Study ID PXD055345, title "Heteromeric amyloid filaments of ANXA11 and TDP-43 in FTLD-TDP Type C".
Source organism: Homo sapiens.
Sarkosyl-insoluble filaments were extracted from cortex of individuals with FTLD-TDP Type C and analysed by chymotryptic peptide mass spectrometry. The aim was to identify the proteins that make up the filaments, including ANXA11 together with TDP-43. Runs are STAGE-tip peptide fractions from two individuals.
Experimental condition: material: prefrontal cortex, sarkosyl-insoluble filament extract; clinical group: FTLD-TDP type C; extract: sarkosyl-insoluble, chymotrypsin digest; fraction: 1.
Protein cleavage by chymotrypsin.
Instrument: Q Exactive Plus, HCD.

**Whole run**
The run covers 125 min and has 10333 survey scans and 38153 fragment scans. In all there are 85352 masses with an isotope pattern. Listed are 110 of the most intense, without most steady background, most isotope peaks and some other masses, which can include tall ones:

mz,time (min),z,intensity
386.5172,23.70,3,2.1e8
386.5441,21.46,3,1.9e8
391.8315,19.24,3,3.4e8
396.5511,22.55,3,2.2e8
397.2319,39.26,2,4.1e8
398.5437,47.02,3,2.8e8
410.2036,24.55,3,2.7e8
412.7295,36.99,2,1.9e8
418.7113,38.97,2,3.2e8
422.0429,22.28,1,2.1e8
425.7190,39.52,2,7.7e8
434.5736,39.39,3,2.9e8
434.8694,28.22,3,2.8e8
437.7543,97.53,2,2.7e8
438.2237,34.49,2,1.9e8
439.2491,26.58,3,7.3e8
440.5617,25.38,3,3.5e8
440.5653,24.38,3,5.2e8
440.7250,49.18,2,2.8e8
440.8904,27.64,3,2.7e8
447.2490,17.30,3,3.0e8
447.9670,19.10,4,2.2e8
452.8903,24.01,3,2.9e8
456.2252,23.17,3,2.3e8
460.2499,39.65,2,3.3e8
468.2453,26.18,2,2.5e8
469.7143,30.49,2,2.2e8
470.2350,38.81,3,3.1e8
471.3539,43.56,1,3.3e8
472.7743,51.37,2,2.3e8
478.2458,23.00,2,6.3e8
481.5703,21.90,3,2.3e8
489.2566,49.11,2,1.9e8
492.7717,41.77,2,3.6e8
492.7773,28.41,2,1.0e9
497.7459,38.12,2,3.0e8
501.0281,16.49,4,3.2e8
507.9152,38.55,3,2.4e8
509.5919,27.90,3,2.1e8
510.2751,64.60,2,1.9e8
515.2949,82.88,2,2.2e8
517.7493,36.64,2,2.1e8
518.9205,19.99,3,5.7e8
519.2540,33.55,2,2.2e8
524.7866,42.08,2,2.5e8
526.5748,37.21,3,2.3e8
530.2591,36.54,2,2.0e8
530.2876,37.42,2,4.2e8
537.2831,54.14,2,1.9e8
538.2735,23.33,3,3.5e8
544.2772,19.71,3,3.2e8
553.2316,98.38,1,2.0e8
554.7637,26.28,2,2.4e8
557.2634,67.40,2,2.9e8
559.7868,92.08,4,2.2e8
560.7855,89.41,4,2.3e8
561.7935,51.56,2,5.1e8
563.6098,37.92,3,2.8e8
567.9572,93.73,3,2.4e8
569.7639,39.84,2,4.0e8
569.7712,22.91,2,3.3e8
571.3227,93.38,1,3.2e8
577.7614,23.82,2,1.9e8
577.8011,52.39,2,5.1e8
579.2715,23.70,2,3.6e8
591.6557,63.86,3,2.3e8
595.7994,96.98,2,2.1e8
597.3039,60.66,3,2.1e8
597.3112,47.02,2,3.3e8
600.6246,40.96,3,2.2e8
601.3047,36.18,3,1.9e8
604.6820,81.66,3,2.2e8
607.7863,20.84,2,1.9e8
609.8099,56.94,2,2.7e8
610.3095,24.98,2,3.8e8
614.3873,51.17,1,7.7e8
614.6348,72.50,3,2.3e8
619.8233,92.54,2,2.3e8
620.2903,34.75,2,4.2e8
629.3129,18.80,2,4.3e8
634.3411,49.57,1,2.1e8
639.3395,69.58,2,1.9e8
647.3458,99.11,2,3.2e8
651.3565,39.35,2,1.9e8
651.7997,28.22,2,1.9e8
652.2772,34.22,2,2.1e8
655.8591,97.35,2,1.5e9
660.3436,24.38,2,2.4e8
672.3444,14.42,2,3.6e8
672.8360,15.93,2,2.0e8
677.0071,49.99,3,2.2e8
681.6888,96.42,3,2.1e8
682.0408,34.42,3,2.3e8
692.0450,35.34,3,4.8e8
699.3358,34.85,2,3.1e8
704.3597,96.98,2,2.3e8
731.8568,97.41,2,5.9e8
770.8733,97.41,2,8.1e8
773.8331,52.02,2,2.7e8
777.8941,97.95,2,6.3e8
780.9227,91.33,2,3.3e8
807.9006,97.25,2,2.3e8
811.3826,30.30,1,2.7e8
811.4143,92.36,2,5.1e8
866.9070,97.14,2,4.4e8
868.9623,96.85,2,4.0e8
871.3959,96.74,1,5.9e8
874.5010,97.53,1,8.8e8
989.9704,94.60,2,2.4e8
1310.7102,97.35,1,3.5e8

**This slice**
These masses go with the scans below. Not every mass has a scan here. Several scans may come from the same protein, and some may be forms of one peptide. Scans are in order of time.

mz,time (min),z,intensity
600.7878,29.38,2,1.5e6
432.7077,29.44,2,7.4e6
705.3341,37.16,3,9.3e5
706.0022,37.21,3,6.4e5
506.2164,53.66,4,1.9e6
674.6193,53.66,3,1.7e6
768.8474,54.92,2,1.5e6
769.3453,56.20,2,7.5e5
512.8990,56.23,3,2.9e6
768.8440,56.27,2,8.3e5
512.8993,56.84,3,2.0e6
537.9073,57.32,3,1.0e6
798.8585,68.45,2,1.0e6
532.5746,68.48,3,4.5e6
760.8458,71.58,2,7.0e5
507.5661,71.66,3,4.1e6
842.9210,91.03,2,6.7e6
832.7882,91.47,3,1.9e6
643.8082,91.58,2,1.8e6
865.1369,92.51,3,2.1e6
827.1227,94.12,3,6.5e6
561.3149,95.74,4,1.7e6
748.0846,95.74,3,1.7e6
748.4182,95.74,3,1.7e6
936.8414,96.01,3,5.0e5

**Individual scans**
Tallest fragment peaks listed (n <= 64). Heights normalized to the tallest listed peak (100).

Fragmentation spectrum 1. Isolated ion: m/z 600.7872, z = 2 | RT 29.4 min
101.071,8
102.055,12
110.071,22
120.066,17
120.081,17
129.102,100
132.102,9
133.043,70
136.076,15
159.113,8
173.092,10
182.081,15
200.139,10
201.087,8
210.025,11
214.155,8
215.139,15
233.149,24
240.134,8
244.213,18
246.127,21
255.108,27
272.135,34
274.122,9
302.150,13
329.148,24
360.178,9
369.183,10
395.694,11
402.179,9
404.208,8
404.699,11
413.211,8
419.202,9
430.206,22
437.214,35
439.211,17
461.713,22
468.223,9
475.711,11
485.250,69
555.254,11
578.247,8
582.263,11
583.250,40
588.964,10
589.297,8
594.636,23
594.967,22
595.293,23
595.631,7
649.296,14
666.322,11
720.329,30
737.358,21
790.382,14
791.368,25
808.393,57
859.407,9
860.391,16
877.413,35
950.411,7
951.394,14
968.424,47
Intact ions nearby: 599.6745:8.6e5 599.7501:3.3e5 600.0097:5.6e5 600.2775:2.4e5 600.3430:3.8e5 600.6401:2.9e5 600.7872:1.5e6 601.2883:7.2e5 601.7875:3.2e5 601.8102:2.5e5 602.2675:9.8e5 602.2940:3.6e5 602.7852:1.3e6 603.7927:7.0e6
Interpreted peaks: 120.066: y1 +T | 233.149: y2 +I | 666.322: b6 | 737.358: b7 +A | 369.183: b7 2+ | 808.393: b8 +A | 404.699: b8 2+ | 968.424: b9 +C[+57.0215] | 102.055: y1-H2O | 215.139: y2-H2O | 649.296: b6-NH3 | 720.329: b7-NH3 | 360.178: b7-H2O 2+ | 790.382: b8-H2O | 791.368: b8-NH3 | 395.694: b8-H2O 2+ | 950.411: b9-H2O | 951.394: b9-NH3 | 475.711: b9-H2O 2+ | 101.071: a1 | 214.155: a2 | 110.071: immonium H | 133.043: immonium C(cam)
First choice: QISHEAAAC[+57.0215]IT 99%

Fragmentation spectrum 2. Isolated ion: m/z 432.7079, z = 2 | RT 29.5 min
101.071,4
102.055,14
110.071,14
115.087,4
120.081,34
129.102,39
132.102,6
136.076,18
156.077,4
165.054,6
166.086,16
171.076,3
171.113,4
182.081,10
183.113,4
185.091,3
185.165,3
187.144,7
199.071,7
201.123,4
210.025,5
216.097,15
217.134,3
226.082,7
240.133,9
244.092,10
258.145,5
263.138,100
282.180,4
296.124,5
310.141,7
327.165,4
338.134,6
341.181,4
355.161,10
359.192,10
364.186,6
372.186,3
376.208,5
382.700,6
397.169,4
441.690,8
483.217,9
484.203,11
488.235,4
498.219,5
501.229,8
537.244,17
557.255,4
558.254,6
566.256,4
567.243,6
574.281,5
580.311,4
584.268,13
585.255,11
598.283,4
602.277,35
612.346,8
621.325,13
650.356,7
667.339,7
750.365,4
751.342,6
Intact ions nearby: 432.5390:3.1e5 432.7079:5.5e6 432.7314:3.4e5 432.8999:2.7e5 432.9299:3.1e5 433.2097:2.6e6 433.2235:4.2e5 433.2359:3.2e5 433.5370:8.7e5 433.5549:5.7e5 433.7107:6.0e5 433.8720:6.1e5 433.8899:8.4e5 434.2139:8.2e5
Interpreted peaks: 166.086: y1 +F | 263.138: y2 +P | 364.186: y3 +T | 621.325: y5 +KE | 750.365: y6 +E | 244.092: b2 +NE | 372.186: b3 +K | 501.229: b4 +E | 602.277: b5 +T | 226.082: b2-H2O | 355.161: b3-NH3 | 483.217: b4-H2O | 484.203: b4-NH3 | 584.268: b5-H2O | 585.255: b5-NH3 | 216.097: a2 | 574.281: a5 | 240.133: internal EK-H2O | 258.145: internal EK | 341.181: internal KET-H2O | 359.192: internal KET | 488.235: internal EKET | 102.055: immonium E | 120.081: immonium F
First choice: NEKETPF 99%

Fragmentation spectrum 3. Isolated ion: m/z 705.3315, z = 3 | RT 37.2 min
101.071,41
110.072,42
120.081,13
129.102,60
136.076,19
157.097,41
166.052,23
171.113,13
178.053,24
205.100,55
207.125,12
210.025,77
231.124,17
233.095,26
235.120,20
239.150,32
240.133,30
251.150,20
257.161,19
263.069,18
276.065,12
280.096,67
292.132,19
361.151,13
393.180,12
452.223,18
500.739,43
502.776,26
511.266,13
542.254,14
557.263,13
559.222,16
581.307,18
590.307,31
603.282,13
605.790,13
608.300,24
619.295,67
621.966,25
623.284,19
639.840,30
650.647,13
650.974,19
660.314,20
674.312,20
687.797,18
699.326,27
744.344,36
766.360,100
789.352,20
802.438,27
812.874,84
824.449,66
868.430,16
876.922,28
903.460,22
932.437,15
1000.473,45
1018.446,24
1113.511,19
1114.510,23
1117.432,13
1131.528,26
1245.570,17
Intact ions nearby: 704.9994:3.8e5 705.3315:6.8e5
Interpreted peaks: 619.295: y5 | 766.360: y6 +F | 1000.473: y8 +PH | 500.739: y8 2+ | 1114.510: y9 +N | 1245.570: y10 +M | 623.284: y10 2+ | 687.797: y11 2+ +E | 744.344: y12 2+ +L | 812.874: y13 2+ +H | 876.922: y14 2+ +K | 233.095: b2 +TM | 361.151: b3 +Q | 868.430: b7 | 1113.511: b9 +MN | 557.263: b9 2+ | 605.790: b10 2+ +P | 674.312: b11 2+ +H | 932.437: y15-NH3 2+ | 608.300: b5-H2O | 205.100: a2 | 699.326: prec-NH3 3+ | 207.125: internal PH-CO | 235.120: internal PH | 251.150: internal HL | 257.161: internal QK | 101.071: immonium Q | 110.072: immonium H | 120.081: immonium F | 136.076: immonium Y
First choice: TMQKHLEMNPHFGSHRY at M+1 99%

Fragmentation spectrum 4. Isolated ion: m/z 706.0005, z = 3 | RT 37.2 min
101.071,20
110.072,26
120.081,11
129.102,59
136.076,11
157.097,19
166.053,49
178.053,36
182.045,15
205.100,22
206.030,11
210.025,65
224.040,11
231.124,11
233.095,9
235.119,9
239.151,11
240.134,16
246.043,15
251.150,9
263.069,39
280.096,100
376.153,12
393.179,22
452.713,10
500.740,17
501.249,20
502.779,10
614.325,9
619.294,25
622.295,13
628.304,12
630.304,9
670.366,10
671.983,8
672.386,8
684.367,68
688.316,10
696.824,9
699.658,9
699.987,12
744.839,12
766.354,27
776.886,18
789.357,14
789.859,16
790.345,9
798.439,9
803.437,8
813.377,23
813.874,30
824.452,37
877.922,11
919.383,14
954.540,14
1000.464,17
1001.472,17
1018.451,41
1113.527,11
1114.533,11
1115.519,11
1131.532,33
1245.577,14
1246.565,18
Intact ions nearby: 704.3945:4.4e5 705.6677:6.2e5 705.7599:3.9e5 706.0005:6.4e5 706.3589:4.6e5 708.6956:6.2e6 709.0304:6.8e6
Interpreted peaks: 619.294: y5 | 766.354: y6 +F | 1000.464: y8 +PH | 500.740: y8 2+ | 1114.533: y9 +N | 1245.577: y10 +M | 233.095: b2 +TM | 1113.527: b9 | 205.100: a2 | 101.071: immonium Q | 110.072: immonium H | 120.081: immonium F | 136.076: immonium Y | 1001.472: y8 iso1
First choice: TMQKHLEMNPHFGSHRY at M+3 70%; TMQKHLEMN[+0.9840]PHFGSHRY at M+2 15%

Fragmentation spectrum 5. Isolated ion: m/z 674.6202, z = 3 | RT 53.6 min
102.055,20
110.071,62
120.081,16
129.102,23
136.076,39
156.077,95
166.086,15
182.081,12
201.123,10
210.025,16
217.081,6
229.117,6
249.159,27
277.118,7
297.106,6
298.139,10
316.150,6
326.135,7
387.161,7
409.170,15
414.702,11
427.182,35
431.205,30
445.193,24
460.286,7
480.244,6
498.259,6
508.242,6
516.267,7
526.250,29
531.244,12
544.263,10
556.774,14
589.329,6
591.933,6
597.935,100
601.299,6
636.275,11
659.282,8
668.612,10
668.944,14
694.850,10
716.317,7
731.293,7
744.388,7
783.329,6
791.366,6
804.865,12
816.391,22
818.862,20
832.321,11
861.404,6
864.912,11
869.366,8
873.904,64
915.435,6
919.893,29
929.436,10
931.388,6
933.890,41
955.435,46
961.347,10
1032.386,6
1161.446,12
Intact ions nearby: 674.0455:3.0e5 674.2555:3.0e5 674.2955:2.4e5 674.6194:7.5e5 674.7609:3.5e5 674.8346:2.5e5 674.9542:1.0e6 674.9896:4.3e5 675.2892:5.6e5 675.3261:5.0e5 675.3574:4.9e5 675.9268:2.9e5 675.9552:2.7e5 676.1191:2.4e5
Interpreted peaks: 156.077: y1 +H | 861.404: y6 | 431.205: y6 2+ | 531.244: y8 2+ +AE | 597.935: y15 3+ | 636.275: y16 3+ +D | 832.321: b8 | 1161.446: b11 +EAE | 869.366: b15 2+ | 933.890: b16 2+ +E | 731.293: y5-NH3 | 668.612: prec-H2O 3+ | 668.944: prec-NH3 3+ | 102.055: immonium E | 110.071: immonium H | 120.081: immonium F
First choice: DDARMGGEEAEIRFC[+57.0215]EH 90%

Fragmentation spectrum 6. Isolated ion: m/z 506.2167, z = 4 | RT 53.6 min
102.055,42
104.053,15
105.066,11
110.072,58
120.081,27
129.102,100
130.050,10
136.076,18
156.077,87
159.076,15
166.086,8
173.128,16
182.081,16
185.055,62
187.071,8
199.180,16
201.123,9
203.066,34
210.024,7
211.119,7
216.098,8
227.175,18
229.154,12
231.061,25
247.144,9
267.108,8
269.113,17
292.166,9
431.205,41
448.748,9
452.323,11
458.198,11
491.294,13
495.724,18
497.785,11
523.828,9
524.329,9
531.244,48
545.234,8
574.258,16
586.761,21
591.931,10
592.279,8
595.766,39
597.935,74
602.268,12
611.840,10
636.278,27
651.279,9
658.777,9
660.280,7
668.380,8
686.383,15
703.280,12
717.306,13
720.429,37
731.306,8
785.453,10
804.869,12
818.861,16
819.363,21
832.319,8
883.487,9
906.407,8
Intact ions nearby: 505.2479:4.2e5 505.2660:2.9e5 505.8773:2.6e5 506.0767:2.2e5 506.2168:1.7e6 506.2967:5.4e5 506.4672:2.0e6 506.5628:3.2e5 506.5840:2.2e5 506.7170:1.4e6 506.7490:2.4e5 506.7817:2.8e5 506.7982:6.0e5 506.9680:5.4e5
Same neutral mass as scan 5, at another charge and at about the same time. Recurring here: that scan's b8, y1, y6 2+, y8 2+, y15 3+ and y16 3+.
Interpreted peaks: 156.077: y1 +H | 431.205: y6 2+ | 495.724: y7 2+ +E | 531.244: y8 2+ +A | 595.766: y9 2+ +E | 660.280: y10 2+ +E | 717.306: y12 2+ +GG | 574.258: y14 3+ +RM | 597.935: y15 3+ +A | 636.278: y16 3+ +D | 231.061: b2 +DD | 458.198: b4 +AR | 703.280: b7 +MGG | 832.319: b8 +E | 267.108: y2-H2O | 586.761: y9-H2O 2+ | 651.279: y10-H2O 2+ | 203.066: a2 | 159.076: internal DA-CO | 187.071: internal DA | 102.055: immonium E | 104.053: immonium M | 110.072: immonium H | 120.081: immonium F
First choice: DDARMGGEEAEIRFC[+57.0215]EH 99%

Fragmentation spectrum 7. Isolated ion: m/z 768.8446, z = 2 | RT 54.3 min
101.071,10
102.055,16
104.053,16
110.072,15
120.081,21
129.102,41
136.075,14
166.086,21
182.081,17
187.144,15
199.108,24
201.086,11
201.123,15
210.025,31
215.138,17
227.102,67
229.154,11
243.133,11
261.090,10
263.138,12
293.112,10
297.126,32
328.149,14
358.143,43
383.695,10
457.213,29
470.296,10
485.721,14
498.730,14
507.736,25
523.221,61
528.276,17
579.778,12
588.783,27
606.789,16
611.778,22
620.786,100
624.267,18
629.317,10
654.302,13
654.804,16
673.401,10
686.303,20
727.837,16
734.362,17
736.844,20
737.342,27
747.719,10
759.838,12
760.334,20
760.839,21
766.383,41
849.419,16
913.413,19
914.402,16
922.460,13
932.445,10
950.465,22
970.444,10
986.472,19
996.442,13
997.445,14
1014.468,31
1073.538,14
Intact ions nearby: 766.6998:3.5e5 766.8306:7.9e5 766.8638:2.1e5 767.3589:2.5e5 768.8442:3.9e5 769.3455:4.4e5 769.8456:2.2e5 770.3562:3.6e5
Interpreted peaks: 166.086: y1 +F | 297.126: y2 +M | 523.221: y4 +PE | 624.267: y5 +T | 528.276: b4 | 629.317: b5 +T | 766.383: b6 +H | 383.695: b6 2+ | 913.413: b7 +M[+15.9949] | 457.213: b7 2+ | 1014.468: b8 +T | 507.736: b8 2+ | 620.786: b10 2+ +PE | 686.303: b11 2+ +M | 849.419: b7-CH4SO | 950.465: b8-CH4SO | 997.445: b8-NH3 | 498.730: b8-H2O 2+ | 611.778: b10-H2O 2+ | 102.055: a1 | 986.472: a8 | 736.844: prec-CH4SO 2+ | 759.838: prec-H2O 2+ | 760.334: prec-NH3 2+ | 199.108: internal TP | 215.138: internal LE-CO | 227.102: internal PE | 243.133: internal LE | 261.090: internal EM | 328.149: internal TPE | 358.143: internal PEM | 104.053: immonium M | 110.072: immonium H | 120.081: immonium F | 737.342: prec-CH4SO 2+ iso1 | 760.839: prec-NH3 2+ iso1
First choice: ERLETHM[+15.9949]TPEMF 98%

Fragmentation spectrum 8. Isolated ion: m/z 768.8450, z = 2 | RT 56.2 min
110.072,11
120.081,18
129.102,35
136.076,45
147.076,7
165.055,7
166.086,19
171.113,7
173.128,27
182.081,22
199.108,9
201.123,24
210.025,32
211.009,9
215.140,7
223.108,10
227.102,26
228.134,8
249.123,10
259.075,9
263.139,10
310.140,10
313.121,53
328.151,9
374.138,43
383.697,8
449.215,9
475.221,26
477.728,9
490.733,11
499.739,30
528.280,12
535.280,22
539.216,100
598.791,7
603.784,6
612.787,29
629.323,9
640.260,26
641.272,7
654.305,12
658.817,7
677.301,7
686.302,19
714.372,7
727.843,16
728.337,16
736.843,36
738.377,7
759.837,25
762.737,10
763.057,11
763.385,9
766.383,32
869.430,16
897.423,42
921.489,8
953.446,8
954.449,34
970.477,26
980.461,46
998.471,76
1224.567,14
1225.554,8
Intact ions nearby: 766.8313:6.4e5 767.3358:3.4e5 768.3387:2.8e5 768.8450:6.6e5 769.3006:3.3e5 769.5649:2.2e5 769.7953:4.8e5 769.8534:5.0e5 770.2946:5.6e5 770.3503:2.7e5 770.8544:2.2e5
The same precursor as scan 7, but 2 min later. A modification may sit on another residue here, which would move the fragments between the two sites. Shared peaks include scan 7's b4, b5, b6, b6 2+, b11 2+ and y1.
Interpreted peaks: 166.086: y1 +F | 313.121: y2 +M[+15.9949] | 539.216: y4 +PE | 640.260: y5 +T | 528.280: b4 | 629.323: b5 +T | 766.383: b6 +H | 383.697: b6 2+ | 897.423: b7 +M | 449.215: b7 2+ | 998.471: b8 +T | 499.739: b8 2+ | 1224.567: b10 +PE | 612.787: b10 2+ | 686.302: b11 2+ +M[+15.9949] | 249.123: y2-CH4SO | 475.221: y4-CH4SO | 980.461: b8-H2O | 490.733: b8-H2O 2+ | 603.784: b10-H2O 2+ | 677.301: b11-H2O 2+ | 869.430: a7 | 970.477: a8 | 736.843: prec-CH4SO 2+ | 759.837: prec-H2O 2+ | 171.113: internal TP-CO | 199.108: internal TP | 227.102: internal PE | 310.140: internal TPE-H2O | 328.151: internal TPE | 374.138: internal PEM[+15.9949] | 110.072: immonium H | 120.081: immonium F
First choice: ERLETHMTPEM[+15.9949]F 98%

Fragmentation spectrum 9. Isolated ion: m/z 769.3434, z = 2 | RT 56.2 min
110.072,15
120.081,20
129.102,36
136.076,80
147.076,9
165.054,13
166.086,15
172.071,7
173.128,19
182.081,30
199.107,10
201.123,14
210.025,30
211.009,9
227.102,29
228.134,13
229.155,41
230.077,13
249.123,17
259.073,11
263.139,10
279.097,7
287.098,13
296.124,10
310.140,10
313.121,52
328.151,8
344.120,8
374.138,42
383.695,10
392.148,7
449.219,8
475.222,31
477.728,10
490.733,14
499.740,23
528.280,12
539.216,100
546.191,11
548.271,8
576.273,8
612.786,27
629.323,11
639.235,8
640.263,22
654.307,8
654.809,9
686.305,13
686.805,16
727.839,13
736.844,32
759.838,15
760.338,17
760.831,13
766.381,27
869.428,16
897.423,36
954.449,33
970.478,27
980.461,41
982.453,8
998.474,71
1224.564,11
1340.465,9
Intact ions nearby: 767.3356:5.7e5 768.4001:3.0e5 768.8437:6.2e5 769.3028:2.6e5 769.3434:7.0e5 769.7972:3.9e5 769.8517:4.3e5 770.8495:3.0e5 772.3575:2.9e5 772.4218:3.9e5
Interpreted peaks: 166.086: y1 +F | 313.121: y2 +M[+15.9949] | 539.216: y4 +PE | 640.263: y5 +T | 528.280: b4 | 629.323: b5 +T | 766.381: b6 +H | 383.695: b6 2+ | 897.423: b7 +M | 449.219: b7 2+ | 998.474: b8 +T | 499.740: b8 2+ | 548.271: b9 2+ +P | 1224.564: b10 +E | 612.786: b10 2+ | 686.305: b11 2+ +M[+15.9949] | 249.123: y2-CH4SO | 980.461: b8-H2O | 490.733: b8-H2O 2+ | 869.428: a7 | 970.478: a8 | 736.844: prec-CH4SO 2+ | 759.838: prec-H2O 2+ | 199.107: internal TP | 227.102: internal PE | 310.140: internal TPE-H2O | 328.151: internal TPE | 374.138: internal PEM[+15.9949] | 110.072: immonium H | 120.081: immonium F | 686.805: b11 2+ iso1 | 760.338: prec-H2O 2+ iso1
First choice: ERLETHMTPEM[+15.9949]F at M+1 98%

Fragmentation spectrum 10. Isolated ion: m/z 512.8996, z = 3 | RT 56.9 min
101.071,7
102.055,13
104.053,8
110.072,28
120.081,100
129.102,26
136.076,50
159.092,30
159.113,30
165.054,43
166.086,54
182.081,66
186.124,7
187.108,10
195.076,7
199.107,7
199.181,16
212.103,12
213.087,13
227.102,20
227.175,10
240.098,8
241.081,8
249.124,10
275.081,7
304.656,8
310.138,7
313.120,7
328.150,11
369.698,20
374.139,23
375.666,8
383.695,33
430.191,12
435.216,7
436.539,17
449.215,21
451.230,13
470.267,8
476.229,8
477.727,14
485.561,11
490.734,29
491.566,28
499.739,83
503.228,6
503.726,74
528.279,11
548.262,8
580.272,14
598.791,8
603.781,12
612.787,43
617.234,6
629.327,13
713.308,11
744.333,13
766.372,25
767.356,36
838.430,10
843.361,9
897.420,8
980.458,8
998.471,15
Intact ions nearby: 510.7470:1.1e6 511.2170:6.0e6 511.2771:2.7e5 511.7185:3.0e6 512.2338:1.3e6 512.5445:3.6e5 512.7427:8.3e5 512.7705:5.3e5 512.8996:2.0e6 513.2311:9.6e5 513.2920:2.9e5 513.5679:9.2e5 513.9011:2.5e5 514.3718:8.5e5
The same neutral mass as scan 8, at another charge. Recurring here: that scan's b6 2+, b7, b7 2+, b8, b8 2+, b10 2+, y1 and y2.
Interpreted peaks: 166.086: y1 +F | 313.120: y2 +M[+15.9949] | 528.279: b4 | 629.327: b5 +T | 766.372: b6 +H | 383.695: b6 2+ | 897.420: b7 +M | 449.215: b7 2+ | 998.471: b8 +T | 499.739: b8 2+ | 548.262: b9 2+ +P | 612.787: b10 2+ +E | 249.124: y2-CH4SO | 980.458: b8-H2O | 490.734: b8-H2O 2+ | 603.781: b10-H2O 2+ | 102.055: a1 | 491.566: prec-CH4SO 3+ | 199.107: internal TP | 227.102: internal PE | 310.138: internal TPE-H2O | 328.150: internal TPE | 374.139: internal PEM[+15.9949] | 104.053: immonium M | 110.072: immonium H | 120.081: immonium F
First choice: ERLETHMTPEM[+15.9949]F 99%

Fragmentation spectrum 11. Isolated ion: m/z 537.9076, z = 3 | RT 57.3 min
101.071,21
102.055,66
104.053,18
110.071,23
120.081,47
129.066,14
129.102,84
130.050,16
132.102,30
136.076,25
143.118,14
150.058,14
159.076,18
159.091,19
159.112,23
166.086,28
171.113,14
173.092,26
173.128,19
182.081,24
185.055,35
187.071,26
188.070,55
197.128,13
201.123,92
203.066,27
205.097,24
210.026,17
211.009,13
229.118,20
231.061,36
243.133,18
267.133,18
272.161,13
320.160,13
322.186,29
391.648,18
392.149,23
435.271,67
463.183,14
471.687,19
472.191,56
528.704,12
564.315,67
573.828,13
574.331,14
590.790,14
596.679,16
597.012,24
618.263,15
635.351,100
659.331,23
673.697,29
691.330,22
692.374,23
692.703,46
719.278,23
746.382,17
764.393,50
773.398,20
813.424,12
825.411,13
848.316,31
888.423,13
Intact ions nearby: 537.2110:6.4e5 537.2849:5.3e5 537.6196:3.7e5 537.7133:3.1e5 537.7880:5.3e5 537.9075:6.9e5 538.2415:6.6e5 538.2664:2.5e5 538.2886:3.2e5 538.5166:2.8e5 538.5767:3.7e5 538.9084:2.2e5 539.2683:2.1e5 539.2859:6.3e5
Interpreted peaks: 166.086: y1 +F | 322.186: y2 +R | 435.271: y3 +I | 564.315: y4 +E | 635.351: y5 +A | 764.393: y6 +E | 691.330: y12 2+ | 231.061: b2 +DD | 719.278: b7 | 848.316: b8 +E | 746.382: y6-H2O | 659.331: y12-CH4SO 2+ | 203.066: a2 | 102.055: immonium E | 104.053: immonium M | 120.081: immonium F
First choice: DDARM[+15.9949]GGEEAEIRF 99%

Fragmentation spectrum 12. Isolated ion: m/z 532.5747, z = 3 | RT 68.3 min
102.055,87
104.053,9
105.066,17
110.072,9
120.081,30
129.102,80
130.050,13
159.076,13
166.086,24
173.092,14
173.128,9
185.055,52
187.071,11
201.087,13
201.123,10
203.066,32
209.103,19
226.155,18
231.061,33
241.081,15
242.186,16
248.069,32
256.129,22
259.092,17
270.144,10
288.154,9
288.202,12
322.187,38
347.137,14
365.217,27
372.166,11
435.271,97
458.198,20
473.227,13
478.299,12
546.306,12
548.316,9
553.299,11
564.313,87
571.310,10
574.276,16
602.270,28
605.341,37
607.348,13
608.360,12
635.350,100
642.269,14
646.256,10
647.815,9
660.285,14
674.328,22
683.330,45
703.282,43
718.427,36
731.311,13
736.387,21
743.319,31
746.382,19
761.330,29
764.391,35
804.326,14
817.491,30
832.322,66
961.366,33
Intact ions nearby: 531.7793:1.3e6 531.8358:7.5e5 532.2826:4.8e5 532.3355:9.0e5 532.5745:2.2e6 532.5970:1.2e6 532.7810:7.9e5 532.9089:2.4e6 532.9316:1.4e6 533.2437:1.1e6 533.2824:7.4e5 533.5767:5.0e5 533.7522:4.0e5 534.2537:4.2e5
Against scan 11, the neutral mass is about 16.00 Da lighter. Shared peaks include that scan's b2, y1, y2, y3, y4, y5 and y6. Shifted by that mass, divided by the ion's charge: scan 11's b7 to 703.282, b8 to 832.322, y12 2+ to 683.330.
Interpreted peaks: 166.086: y1 +F | 322.187: y2 +R | 435.271: y3 +I | 564.313: y4 +E | 635.350: y5 +A | 764.391: y6 +E | 647.815: y11 2+ | 683.330: y12 2+ +A | 231.061: b2 +DD | 458.198: b4 +AR | 646.256: b6 +MG | 703.282: b7 +G | 832.322: b8 +E | 961.366: b9 +E | 546.306: y4-H2O | 746.382: y6-H2O | 674.328: y12-H2O 2+ | 203.066: a2 | 804.326: a8 | 159.076: internal DA-CO | 173.092: internal EA-CO | 187.071: internal DA | 201.087: internal EA | 241.081: internal EE-H2O | 259.092: internal EE | 102.055: immonium E | 104.053: immonium M | 120.081: immonium F
First choice: DDARMGGEEAEIRF 99%

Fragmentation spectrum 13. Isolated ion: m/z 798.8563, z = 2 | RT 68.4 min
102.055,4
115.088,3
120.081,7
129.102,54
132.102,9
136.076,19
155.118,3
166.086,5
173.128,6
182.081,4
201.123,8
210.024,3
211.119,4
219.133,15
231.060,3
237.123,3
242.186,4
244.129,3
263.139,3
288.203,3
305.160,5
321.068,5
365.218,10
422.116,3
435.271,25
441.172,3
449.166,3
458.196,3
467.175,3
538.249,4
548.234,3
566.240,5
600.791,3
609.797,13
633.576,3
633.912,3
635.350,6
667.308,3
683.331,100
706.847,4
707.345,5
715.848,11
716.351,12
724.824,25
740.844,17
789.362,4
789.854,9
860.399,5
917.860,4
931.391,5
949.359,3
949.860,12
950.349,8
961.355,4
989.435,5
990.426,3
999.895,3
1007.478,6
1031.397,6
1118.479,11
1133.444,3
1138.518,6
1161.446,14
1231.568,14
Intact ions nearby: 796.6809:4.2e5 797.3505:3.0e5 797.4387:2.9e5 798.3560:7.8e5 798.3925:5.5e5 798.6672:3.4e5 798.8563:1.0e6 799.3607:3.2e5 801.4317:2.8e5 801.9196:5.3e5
Interpreted peaks: 166.086: y1 +F | 435.271: y3 +IR | 635.350: y5 +AE | 1007.478: y9 | 1138.518: y10 +M | 683.331: y12 2+ +AR | 740.844: y13 2+ +D | 231.060: b2 +DD | 458.196: b4 +AR | 1161.446: b11 | 305.160: y2-NH3 | 441.172: b4-NH3 | 1133.444: a11 | 102.055: immonium E | 120.081: immonium F
First choice: DDARMGGEEAEIRF at M+1 99%

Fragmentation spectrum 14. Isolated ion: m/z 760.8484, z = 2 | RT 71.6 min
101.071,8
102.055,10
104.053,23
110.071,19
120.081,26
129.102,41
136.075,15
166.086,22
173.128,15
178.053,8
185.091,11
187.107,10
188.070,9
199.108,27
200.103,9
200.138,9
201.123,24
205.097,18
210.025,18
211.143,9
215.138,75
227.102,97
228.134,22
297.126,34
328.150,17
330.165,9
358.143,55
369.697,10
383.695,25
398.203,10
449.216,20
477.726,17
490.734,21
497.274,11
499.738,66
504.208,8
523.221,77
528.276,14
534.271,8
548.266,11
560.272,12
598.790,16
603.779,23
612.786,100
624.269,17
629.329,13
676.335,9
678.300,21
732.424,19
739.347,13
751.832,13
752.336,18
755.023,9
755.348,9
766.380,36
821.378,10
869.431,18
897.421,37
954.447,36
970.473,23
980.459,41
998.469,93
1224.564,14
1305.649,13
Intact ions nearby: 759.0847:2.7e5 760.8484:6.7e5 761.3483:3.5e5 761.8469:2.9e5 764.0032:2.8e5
Compared with scan 7, the neutral mass is about 15.99 Da lighter. The peaks in common include scan 7's b4, b5, b6, b6 2+, y1, y2, y4 and y5. Moved by the same mass, divided by the ion's charge: scan 7's b7 to 897.421, b7 2+ to 449.216, b8 to 998.469, b8 2+ to 499.738, b10 2+ to 612.786.
Interpreted peaks: 166.086: y1 +F | 297.126: y2 +M | 523.221: y4 +PE | 624.269: y5 +T | 528.276: b4 | 629.329: b5 +T | 766.380: b6 +H | 383.695: b6 2+ | 897.421: b7 +M | 449.216: b7 2+ | 998.469: b8 +T | 499.738: b8 2+ | 548.266: b9 2+ +P | 1224.564: b10 +E | 612.786: b10 2+ | 678.300: b11 2+ +M | 980.459: b8-H2O | 490.734: b8-H2O 2+ | 603.779: b10-H2O 2+ | 102.055: a1 | 869.431: a7 | 970.473: a8 | 752.336: prec-NH3 2+ | 199.108: internal TP | 227.102: internal PE | 328.150: internal TPE | 358.143: internal PEM | 104.053: immonium M | 110.071: immonium H | 120.081: immonium F
First choice: ERLETHMTPEMF 98%

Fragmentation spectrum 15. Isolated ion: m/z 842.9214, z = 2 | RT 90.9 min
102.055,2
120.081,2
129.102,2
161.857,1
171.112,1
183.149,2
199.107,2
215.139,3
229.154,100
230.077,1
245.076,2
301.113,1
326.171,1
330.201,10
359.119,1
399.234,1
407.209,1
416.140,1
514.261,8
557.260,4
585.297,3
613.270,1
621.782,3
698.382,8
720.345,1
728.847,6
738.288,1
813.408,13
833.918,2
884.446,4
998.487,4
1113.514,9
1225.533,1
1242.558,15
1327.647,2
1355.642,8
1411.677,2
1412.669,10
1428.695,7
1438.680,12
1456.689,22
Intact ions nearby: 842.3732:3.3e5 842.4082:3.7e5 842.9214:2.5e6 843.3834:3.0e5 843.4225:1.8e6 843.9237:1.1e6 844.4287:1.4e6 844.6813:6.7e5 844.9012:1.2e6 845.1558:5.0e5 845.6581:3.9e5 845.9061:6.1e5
Interpreted peaks: 229.154: y2 +PL | 330.201: y3 +T | 399.234: b3 +REL | 514.261: b4 +D | 585.297: b5 +A | 698.382: b6 +L | 813.408: b7 +D | 407.209: b7 2+ | 884.446: b8 +A | 998.487: b9 +N | 1113.514: b10 +D | 557.260: b10 2+ | 1242.558: b11 +E | 621.782: b11 2+ | 1355.642: b12 +L | 1456.689: b13 +T | 728.847: b13 2+ | 1225.533: b11-NH3 | 613.270: b11-NH3 2+ | 1438.680: b13-H2O | 1327.647: a12 | 1428.695: a13 | 833.918: prec-H2O 2+ | 171.112: internal TP-CO | 199.107: internal TP | 215.139: internal LT | 230.077: internal ND | 245.076: internal DE | 301.113: internal DAN | 359.119: internal NDE | 416.140: internal DAND | 102.055: immonium E
First choice: RELDALDANDELTPL 99%

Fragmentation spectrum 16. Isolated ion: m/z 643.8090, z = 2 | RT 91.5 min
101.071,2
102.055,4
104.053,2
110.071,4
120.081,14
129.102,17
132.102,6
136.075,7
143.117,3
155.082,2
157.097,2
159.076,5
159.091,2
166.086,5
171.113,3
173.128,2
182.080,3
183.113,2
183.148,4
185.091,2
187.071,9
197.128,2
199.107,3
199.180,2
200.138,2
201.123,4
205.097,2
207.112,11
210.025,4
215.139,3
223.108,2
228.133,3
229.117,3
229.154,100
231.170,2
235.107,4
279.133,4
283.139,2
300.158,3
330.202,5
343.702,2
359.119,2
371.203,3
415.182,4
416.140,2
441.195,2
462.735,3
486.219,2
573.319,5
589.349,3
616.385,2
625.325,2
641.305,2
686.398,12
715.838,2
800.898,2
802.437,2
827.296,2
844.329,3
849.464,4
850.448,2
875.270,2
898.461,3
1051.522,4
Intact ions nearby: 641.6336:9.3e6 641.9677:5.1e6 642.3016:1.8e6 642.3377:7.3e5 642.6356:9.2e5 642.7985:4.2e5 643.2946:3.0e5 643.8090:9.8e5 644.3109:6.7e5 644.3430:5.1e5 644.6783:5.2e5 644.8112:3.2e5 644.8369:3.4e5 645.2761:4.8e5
Compared with scan 15, this peptide measures about 398.22 Da lighter. The peaks in common include that scan's y2 and y3. Shifted by that mass: that scan's b5 to 187.071 (b2 here), b6 to 300.158 (b3 here), b7 to 415.182 (b4 here), b8 to 486.219 (b5 here), b11 to 844.329 (b8 here).
Interpreted peaks: 132.102: y1 +L | 229.154: y2 +P | 330.202: y3 +T | 187.071: b2 +DA | 300.158: b3 +L | 415.182: b4 +D | 486.219: b5 +A | 844.329: b8 +NDE | 827.296: b8-NH3 | 159.076: a2 | 171.113: internal TP-CO | 197.128: internal LT-H2O | 199.107: internal TP | 201.123: internal LD-CO | 215.139: internal LT | 229.117: internal LD | 359.119: internal NDE | 416.140: internal DAND | 102.055: immonium E
First choice: DALDANDELTPL 99%

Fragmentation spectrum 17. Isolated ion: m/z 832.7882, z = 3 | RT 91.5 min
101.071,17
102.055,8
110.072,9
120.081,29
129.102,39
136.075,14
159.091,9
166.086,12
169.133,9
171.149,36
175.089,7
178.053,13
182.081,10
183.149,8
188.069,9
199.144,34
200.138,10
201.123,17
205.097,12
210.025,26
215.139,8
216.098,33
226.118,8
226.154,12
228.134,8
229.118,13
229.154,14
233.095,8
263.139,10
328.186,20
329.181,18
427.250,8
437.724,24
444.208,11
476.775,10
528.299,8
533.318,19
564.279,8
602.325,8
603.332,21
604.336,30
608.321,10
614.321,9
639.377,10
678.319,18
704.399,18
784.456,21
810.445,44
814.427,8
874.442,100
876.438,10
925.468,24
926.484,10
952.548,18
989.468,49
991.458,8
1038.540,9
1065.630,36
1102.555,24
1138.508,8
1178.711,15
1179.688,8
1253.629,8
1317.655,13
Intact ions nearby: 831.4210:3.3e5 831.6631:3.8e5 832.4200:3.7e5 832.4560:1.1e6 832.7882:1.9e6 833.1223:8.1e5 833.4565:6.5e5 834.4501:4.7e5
Interpreted peaks: 564.279: y4 | 678.319: y5 +N | 874.442: y7 +PV | 437.724: y7 2+ | 989.468: y8 +D | 1102.555: y9 +L | 1317.655: y11 +SQ | 199.144: b2 +VV | 328.186: b3 +E | 427.250: b4 +V | 528.299: b5 +T | 784.456: b7 +KQ | 952.548: b9 +PA | 476.775: b9 2+ | 1065.630: b10 +I | 533.318: b10 2+ | 1178.711: b11 +I | 215.139: y2-CH4SO | 614.321: y5-CH4SO | 810.445: y7-CH4SO | 925.468: y8-CH4SO | 639.377: b6-NH3 | 171.149: a2 | 201.123: internal VT | 216.098: internal SQ | 226.118: internal QP | 229.118: internal VE | 329.181: internal ISQ | 444.208: internal SQLD | 101.071: immonium Q | 102.055: immonium E
First choice: VVEVTKQPAIISQLDPVNERM[+15.9949]L at M+1 99%

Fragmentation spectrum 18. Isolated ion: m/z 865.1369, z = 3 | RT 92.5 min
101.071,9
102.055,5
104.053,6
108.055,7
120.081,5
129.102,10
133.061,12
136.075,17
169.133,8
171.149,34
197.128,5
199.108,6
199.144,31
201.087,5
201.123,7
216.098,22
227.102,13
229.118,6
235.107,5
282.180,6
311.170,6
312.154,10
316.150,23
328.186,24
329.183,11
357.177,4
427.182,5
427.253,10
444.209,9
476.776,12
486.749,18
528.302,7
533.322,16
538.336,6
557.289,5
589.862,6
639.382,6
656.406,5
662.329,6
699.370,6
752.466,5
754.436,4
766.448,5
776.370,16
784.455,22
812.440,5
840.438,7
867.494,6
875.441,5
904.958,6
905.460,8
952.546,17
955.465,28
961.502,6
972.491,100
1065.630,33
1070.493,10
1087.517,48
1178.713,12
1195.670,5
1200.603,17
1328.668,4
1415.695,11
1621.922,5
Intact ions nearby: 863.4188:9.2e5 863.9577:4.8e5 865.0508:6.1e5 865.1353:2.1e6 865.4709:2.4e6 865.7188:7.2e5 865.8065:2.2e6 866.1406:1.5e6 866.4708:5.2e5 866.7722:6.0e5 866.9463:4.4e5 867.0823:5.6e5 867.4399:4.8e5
Interpreted peaks: 133.061: y1 +N | 662.329: y5 | 776.370: y6 +N | 875.441: y7 +V | 972.491: y8 +P | 486.749: y8 2+ | 1087.517: y9 +D | 1200.603: y10 +L | 1328.668: y11 +Q | 1415.695: y12 +S | 199.144: b2 +VV | 328.186: b3 +E | 427.253: b4 +V | 528.302: b5 +T | 784.455: b7 +KQ | 952.546: b9 +PA | 476.776: b9 2+ | 1065.630: b10 +I | 533.322: b10 2+ | 1178.713: b11 +I | 589.862: b11 2+ | 1621.922: b15 | 229.118: y2-NH3 | 955.465: y8-NH3 | 1070.493: y9-NH3 | 766.448: b7-H2O | 171.149: a2 | 169.133: internal PV-CO | 197.128: internal PV | 201.123: internal VT | 216.098: internal SQ | 282.180: internal PAI | 311.170: internal PVN | 312.154: internal DPV | 329.183: internal ISQ | 357.177: internal QLD | 444.209: internal SQLD | 101.071: immonium Q | 102.055: immonium E | 104.053: immonium M
First choice: VVEVTKQPAIISQLDPVNERMLN 99%

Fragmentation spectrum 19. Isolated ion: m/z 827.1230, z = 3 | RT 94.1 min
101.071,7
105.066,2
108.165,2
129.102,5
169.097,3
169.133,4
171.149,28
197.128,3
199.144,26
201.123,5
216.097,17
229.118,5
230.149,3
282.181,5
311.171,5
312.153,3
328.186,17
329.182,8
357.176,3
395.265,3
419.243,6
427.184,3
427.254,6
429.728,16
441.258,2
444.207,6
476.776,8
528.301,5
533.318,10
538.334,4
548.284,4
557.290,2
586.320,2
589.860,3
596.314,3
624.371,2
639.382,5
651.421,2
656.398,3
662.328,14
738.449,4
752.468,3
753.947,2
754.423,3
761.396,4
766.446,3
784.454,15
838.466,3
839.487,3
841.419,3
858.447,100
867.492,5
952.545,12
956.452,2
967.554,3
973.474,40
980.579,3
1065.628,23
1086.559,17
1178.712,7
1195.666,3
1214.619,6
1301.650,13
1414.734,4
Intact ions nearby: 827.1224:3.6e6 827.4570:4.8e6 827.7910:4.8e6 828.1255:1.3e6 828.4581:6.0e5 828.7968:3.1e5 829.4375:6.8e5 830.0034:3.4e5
Against scan 18, this peptide measures about 114.04 Da lighter. The peaks in common include scan 18's b5, b7, b9, b9 2+, b10, b10 2+, b11 and b11 2+. Moved by the same mass, divided by the ion's charge: that scan's y5 to 548.284 (y4 here), y6 to 662.328 (y5 here), y7 to 761.396 (y6 here), y8 to 858.447 (y7 here), y8 2+ to 429.728 (y7 2+ here).
Interpreted peaks: 419.243: y3 +RML | 548.284: y4 +E | 662.328: y5 +N | 761.396: y6 +V | 858.447: y7 +P | 429.728: y7 2+ | 973.474: y8 +D | 1086.559: y9 +L | 1214.619: y10 +Q | 1301.650: y11 +S | 1414.734: y12 +I | 199.144: b2 +VV | 328.186: b3 +E | 427.254: b4 +V | 528.301: b5 +T | 656.398: b6 +K | 784.454: b7 +Q | 441.258: b8 2+ +P | 952.545: b9 +A | 476.776: b9 2+ | 1065.628: b10 +I | 533.318: b10 2+ | 1178.712: b11 +I | 589.860: b11 2+ | 753.947: b14 2+ +SQL | 841.419: y7-NH3 | 956.452: y8-NH3 | 766.446: b7-H2O | 624.371: b12-H2O 2+ | 171.149: a2 | 169.097: internal PA | 169.133: internal PV-CO | 197.128: internal PV | 201.123: internal VT | 216.097: internal SQ | 229.118: internal VE | 230.149: internal TK | 282.181: internal PAI | 311.171: internal PVN | 312.153: internal DPV | 329.182: internal ISQ | 357.176: internal QLD | 395.265: internal PAII | 444.207: internal SQLD | 596.314: internal PVNER | 101.071: immonium Q
First choice: VVEVTKQPAIISQLDPVNERML 99%

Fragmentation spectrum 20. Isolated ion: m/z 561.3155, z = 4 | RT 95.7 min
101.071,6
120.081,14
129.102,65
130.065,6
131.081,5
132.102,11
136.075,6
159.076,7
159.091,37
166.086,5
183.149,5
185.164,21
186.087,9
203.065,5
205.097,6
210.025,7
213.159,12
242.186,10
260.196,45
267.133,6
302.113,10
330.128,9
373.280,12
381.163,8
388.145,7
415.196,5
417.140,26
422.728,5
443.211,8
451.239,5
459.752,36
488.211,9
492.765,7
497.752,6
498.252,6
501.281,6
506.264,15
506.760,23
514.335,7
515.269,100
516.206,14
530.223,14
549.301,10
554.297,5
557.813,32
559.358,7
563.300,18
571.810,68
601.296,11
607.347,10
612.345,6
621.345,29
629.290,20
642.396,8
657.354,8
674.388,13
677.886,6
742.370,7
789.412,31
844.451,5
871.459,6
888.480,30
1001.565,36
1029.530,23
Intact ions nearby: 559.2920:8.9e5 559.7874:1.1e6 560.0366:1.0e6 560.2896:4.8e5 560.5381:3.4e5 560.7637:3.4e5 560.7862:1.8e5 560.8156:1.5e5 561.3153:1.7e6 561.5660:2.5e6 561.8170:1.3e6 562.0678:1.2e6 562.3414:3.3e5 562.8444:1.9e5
Interpreted peaks: 132.102: y1 +L | 260.196: y2 +K | 373.280: y3 +I | 559.358: y4 +W | 674.388: y5 +D | 789.412: y6 +D | 888.480: y7 +V | 1001.565: y8 +L | 501.281: y8 2+ | 159.076: b2 +AS | 514.335: b5 +KKV | 642.396: b6 +Q | 844.451: b8 +SD | 422.728: b8 2+ | 451.239: b9 2+ +G | 1029.530: b10 +Q | 515.269: b10 2+ | 571.810: b11 2+ +I | 621.345: b12 2+ +V | 677.886: b13 2+ +L | 242.186: y2-H2O | 657.354: y5-NH3 | 871.459: y7-NH3 | 506.264: b10-H2O 2+ | 506.760: b10-NH3 2+ | 563.300: b11-NH3 2+ | 612.345: b12-H2O 2+ | 131.081: a2 | 185.164: internal IV-CO | 186.087: internal GQ | 203.065: internal SD | 213.159: internal IV | 302.113: internal DW | 330.128: internal VDD | 388.145: internal QSDG | 415.196: internal DWI | 417.140: internal DDW | 443.211: internal LVDD | 516.206: internal VDDW | 530.223: internal DDWI | 101.071: immonium Q | 159.091: immonium W
First choice: ASKKVQSDGQIVLVDDWIKL 99%

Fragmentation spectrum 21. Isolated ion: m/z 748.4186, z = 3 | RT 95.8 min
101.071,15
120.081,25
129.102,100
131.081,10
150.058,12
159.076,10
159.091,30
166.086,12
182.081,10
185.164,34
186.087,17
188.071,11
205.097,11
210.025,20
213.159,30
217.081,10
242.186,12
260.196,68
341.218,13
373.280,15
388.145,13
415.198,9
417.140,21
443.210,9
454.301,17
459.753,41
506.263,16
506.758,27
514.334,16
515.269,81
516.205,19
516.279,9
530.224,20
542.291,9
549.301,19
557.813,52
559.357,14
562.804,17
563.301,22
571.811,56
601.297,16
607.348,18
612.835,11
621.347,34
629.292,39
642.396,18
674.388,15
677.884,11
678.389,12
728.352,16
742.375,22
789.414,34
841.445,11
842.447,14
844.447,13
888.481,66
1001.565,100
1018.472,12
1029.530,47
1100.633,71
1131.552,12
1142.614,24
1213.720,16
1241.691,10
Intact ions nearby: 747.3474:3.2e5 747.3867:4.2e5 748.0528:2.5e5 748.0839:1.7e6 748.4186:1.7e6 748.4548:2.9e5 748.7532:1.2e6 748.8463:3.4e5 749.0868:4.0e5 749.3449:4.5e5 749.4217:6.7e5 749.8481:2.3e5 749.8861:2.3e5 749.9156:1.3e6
Interpreted peaks: 260.196: y2 +KL | 373.280: y3 +I | 559.357: y4 +W | 674.388: y5 +D | 789.414: y6 +D | 888.481: y7 +V | 1001.565: y8 +L | 1100.633: y9 +V | 1213.720: y10 +I | 159.076: b2 +AS | 514.334: b5 +KKV | 642.396: b6 +Q | 844.447: b8 +SD | 1029.530: b10 +GQ | 515.269: b10 2+ | 1142.614: b11 +I | 571.811: b11 2+ | 1241.691: b12 +V | 621.347: b12 2+ | 677.884: b13 2+ +L | 842.447: b16 2+ +VDD | 242.186: y2-H2O | 506.263: b10-H2O 2+ | 506.758: b10-NH3 2+ | 562.804: b11-H2O 2+ | 563.301: b11-NH3 2+ | 612.835: b12-NH3 2+ | 131.081: a2 | 185.164: internal IV-CO | 186.087: internal GQ | 213.159: internal IV | 341.218: internal QIV | 388.145: internal QSDG | 415.198: internal DWI | 417.140: internal DDW | 443.210: internal LVDD | 454.301: internal QIVL | 516.205: internal VDDW | 530.224: internal DDWI | 101.071: immonium Q | 159.091: immonium W | 678.389: b13 2+ iso1
First choice: ASKKVQSDGQIVLVDDWIKL at M+1 99%

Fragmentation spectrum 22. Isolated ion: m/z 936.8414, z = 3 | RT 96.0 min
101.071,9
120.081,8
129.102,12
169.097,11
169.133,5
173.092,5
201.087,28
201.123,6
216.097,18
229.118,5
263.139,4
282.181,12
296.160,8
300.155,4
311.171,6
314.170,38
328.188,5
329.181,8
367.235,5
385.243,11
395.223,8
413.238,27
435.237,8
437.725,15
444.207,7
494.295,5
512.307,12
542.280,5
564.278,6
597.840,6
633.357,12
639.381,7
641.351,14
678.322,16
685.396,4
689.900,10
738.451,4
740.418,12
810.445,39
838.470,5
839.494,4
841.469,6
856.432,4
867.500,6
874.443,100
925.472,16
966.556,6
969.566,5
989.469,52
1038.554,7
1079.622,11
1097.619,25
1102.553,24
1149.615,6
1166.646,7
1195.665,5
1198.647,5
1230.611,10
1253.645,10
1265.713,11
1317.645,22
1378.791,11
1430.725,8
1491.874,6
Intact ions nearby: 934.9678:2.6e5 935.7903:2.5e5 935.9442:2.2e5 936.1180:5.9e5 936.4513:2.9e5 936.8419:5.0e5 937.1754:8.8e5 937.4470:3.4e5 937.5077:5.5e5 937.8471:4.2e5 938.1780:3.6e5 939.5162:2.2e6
Interpreted peaks: 435.237: y3 +RM[+15.9949]L | 564.278: y4 +E | 678.322: y5 +N | 874.443: y7 +PV | 437.725: y7 2+ | 989.469: y8 +D | 1102.553: y9 +L | 1230.611: y10 +Q | 1317.645: y11 +S | 1430.725: y12 +I | 1198.647: y21 2+ | 201.087: b2 +EA | 314.170: b3 +L | 413.238: b4 +V | 512.307: b5 +V | 641.351: b6 +E | 740.418: b7 +V | 841.469: b8 +T | 969.566: b9 +K | 1097.619: b10 +Q | 597.840: b11 2+ +P | 1265.713: b12 +A | 633.357: b12 2+ | 1378.791: b13 +I | 689.900: b13 2+ | 1491.874: b14 +I | 810.445: y7-CH4SO | 856.432: y7-H2O | 925.472: y8-CH4SO | 1038.554: y9-CH4SO | 1253.645: y11-CH4SO | 1166.646: y21-CH4SO 2+ | 296.160: b3-H2O | 494.295: b5-H2O | 173.092: a2 | 385.243: a4 | 169.097: internal PA | 201.123: internal VT | 216.097: internal SQ | 229.118: internal VE | 282.181: internal PAI | 311.171: internal PVN | 328.188: internal VVE | 329.181: internal ISQ | 444.207: internal SQLD | 101.071: immonium Q
First choice: EALVVEVTKQPAIISQLDPVNERM[+15.9949]L 99%

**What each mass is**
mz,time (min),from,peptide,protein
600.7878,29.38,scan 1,QISHEAAAC[+57.0215]IT,DHX9
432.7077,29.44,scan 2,NEKETPF,DHX9
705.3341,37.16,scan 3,TMQKHLEMNPHFGSHRY at M+1,DHX9
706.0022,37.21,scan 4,TMQKHLEMNPHFGSHRY at M+3 (uncertain),DHX9
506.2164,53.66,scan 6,DDARMGGEEAEIRFC[+57.0215]EH,DHX9
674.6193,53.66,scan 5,DDARMGGEEAEIRFC[+57.0215]EH,DHX9
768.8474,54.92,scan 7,ERLETHM[+15.9949]TPEMF,DHX9
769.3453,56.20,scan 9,ERLETHMTPEM[+15.9949]F at M+1,DHX9
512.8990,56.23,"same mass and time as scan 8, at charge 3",ERLETHMTPEM[+15.9949]F,DHX9
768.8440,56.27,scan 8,ERLETHMTPEM[+15.9949]F,DHX9
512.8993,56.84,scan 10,ERLETHMTPEM[+15.9949]F,DHX9
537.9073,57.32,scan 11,DDARM[+15.9949]GGEEAEIRF,DHX9
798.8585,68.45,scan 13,DDARMGGEEAEIRF at M+1,DHX9
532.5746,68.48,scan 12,DDARMGGEEAEIRF,DHX9
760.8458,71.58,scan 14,ERLETHMTPEMF,DHX9
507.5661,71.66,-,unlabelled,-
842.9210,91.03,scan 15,RELDALDANDELTPL,DHX9
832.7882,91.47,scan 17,VVEVTKQPAIISQLDPVNERM[+15.9949]L at M+1,DHX9
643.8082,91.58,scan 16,DALDANDELTPL,DHX9
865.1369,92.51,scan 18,VVEVTKQPAIISQLDPVNERMLN,DHX9
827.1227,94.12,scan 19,VVEVTKQPAIISQLDPVNERML,DHX9
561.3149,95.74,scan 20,ASKKVQSDGQIVLVDDWIKL,DHX9
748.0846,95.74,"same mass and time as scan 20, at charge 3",ASKKVQSDGQIVLVDDWIKL,DHX9
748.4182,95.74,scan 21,ASKKVQSDGQIVLVDDWIKL at M+1,DHX9
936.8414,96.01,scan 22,EALVVEVTKQPAIISQLDPVNERM[+15.9949]L,DHX9

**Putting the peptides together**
- Scans 1, 2, 3, 4, 5, 6, 7, 8, 9, 10, 11, 12, 13, 14, 15, 16, 17, 18, 19, 20, 21 and 22: 12 peptides of ATP-dependent RNA helicase A (DHX9, Q08211). These scans cover residues 628-634, 665-681, 783-794, 837-851, 926-942, 1071-1101 and 1108-1133 of its 1270 residues.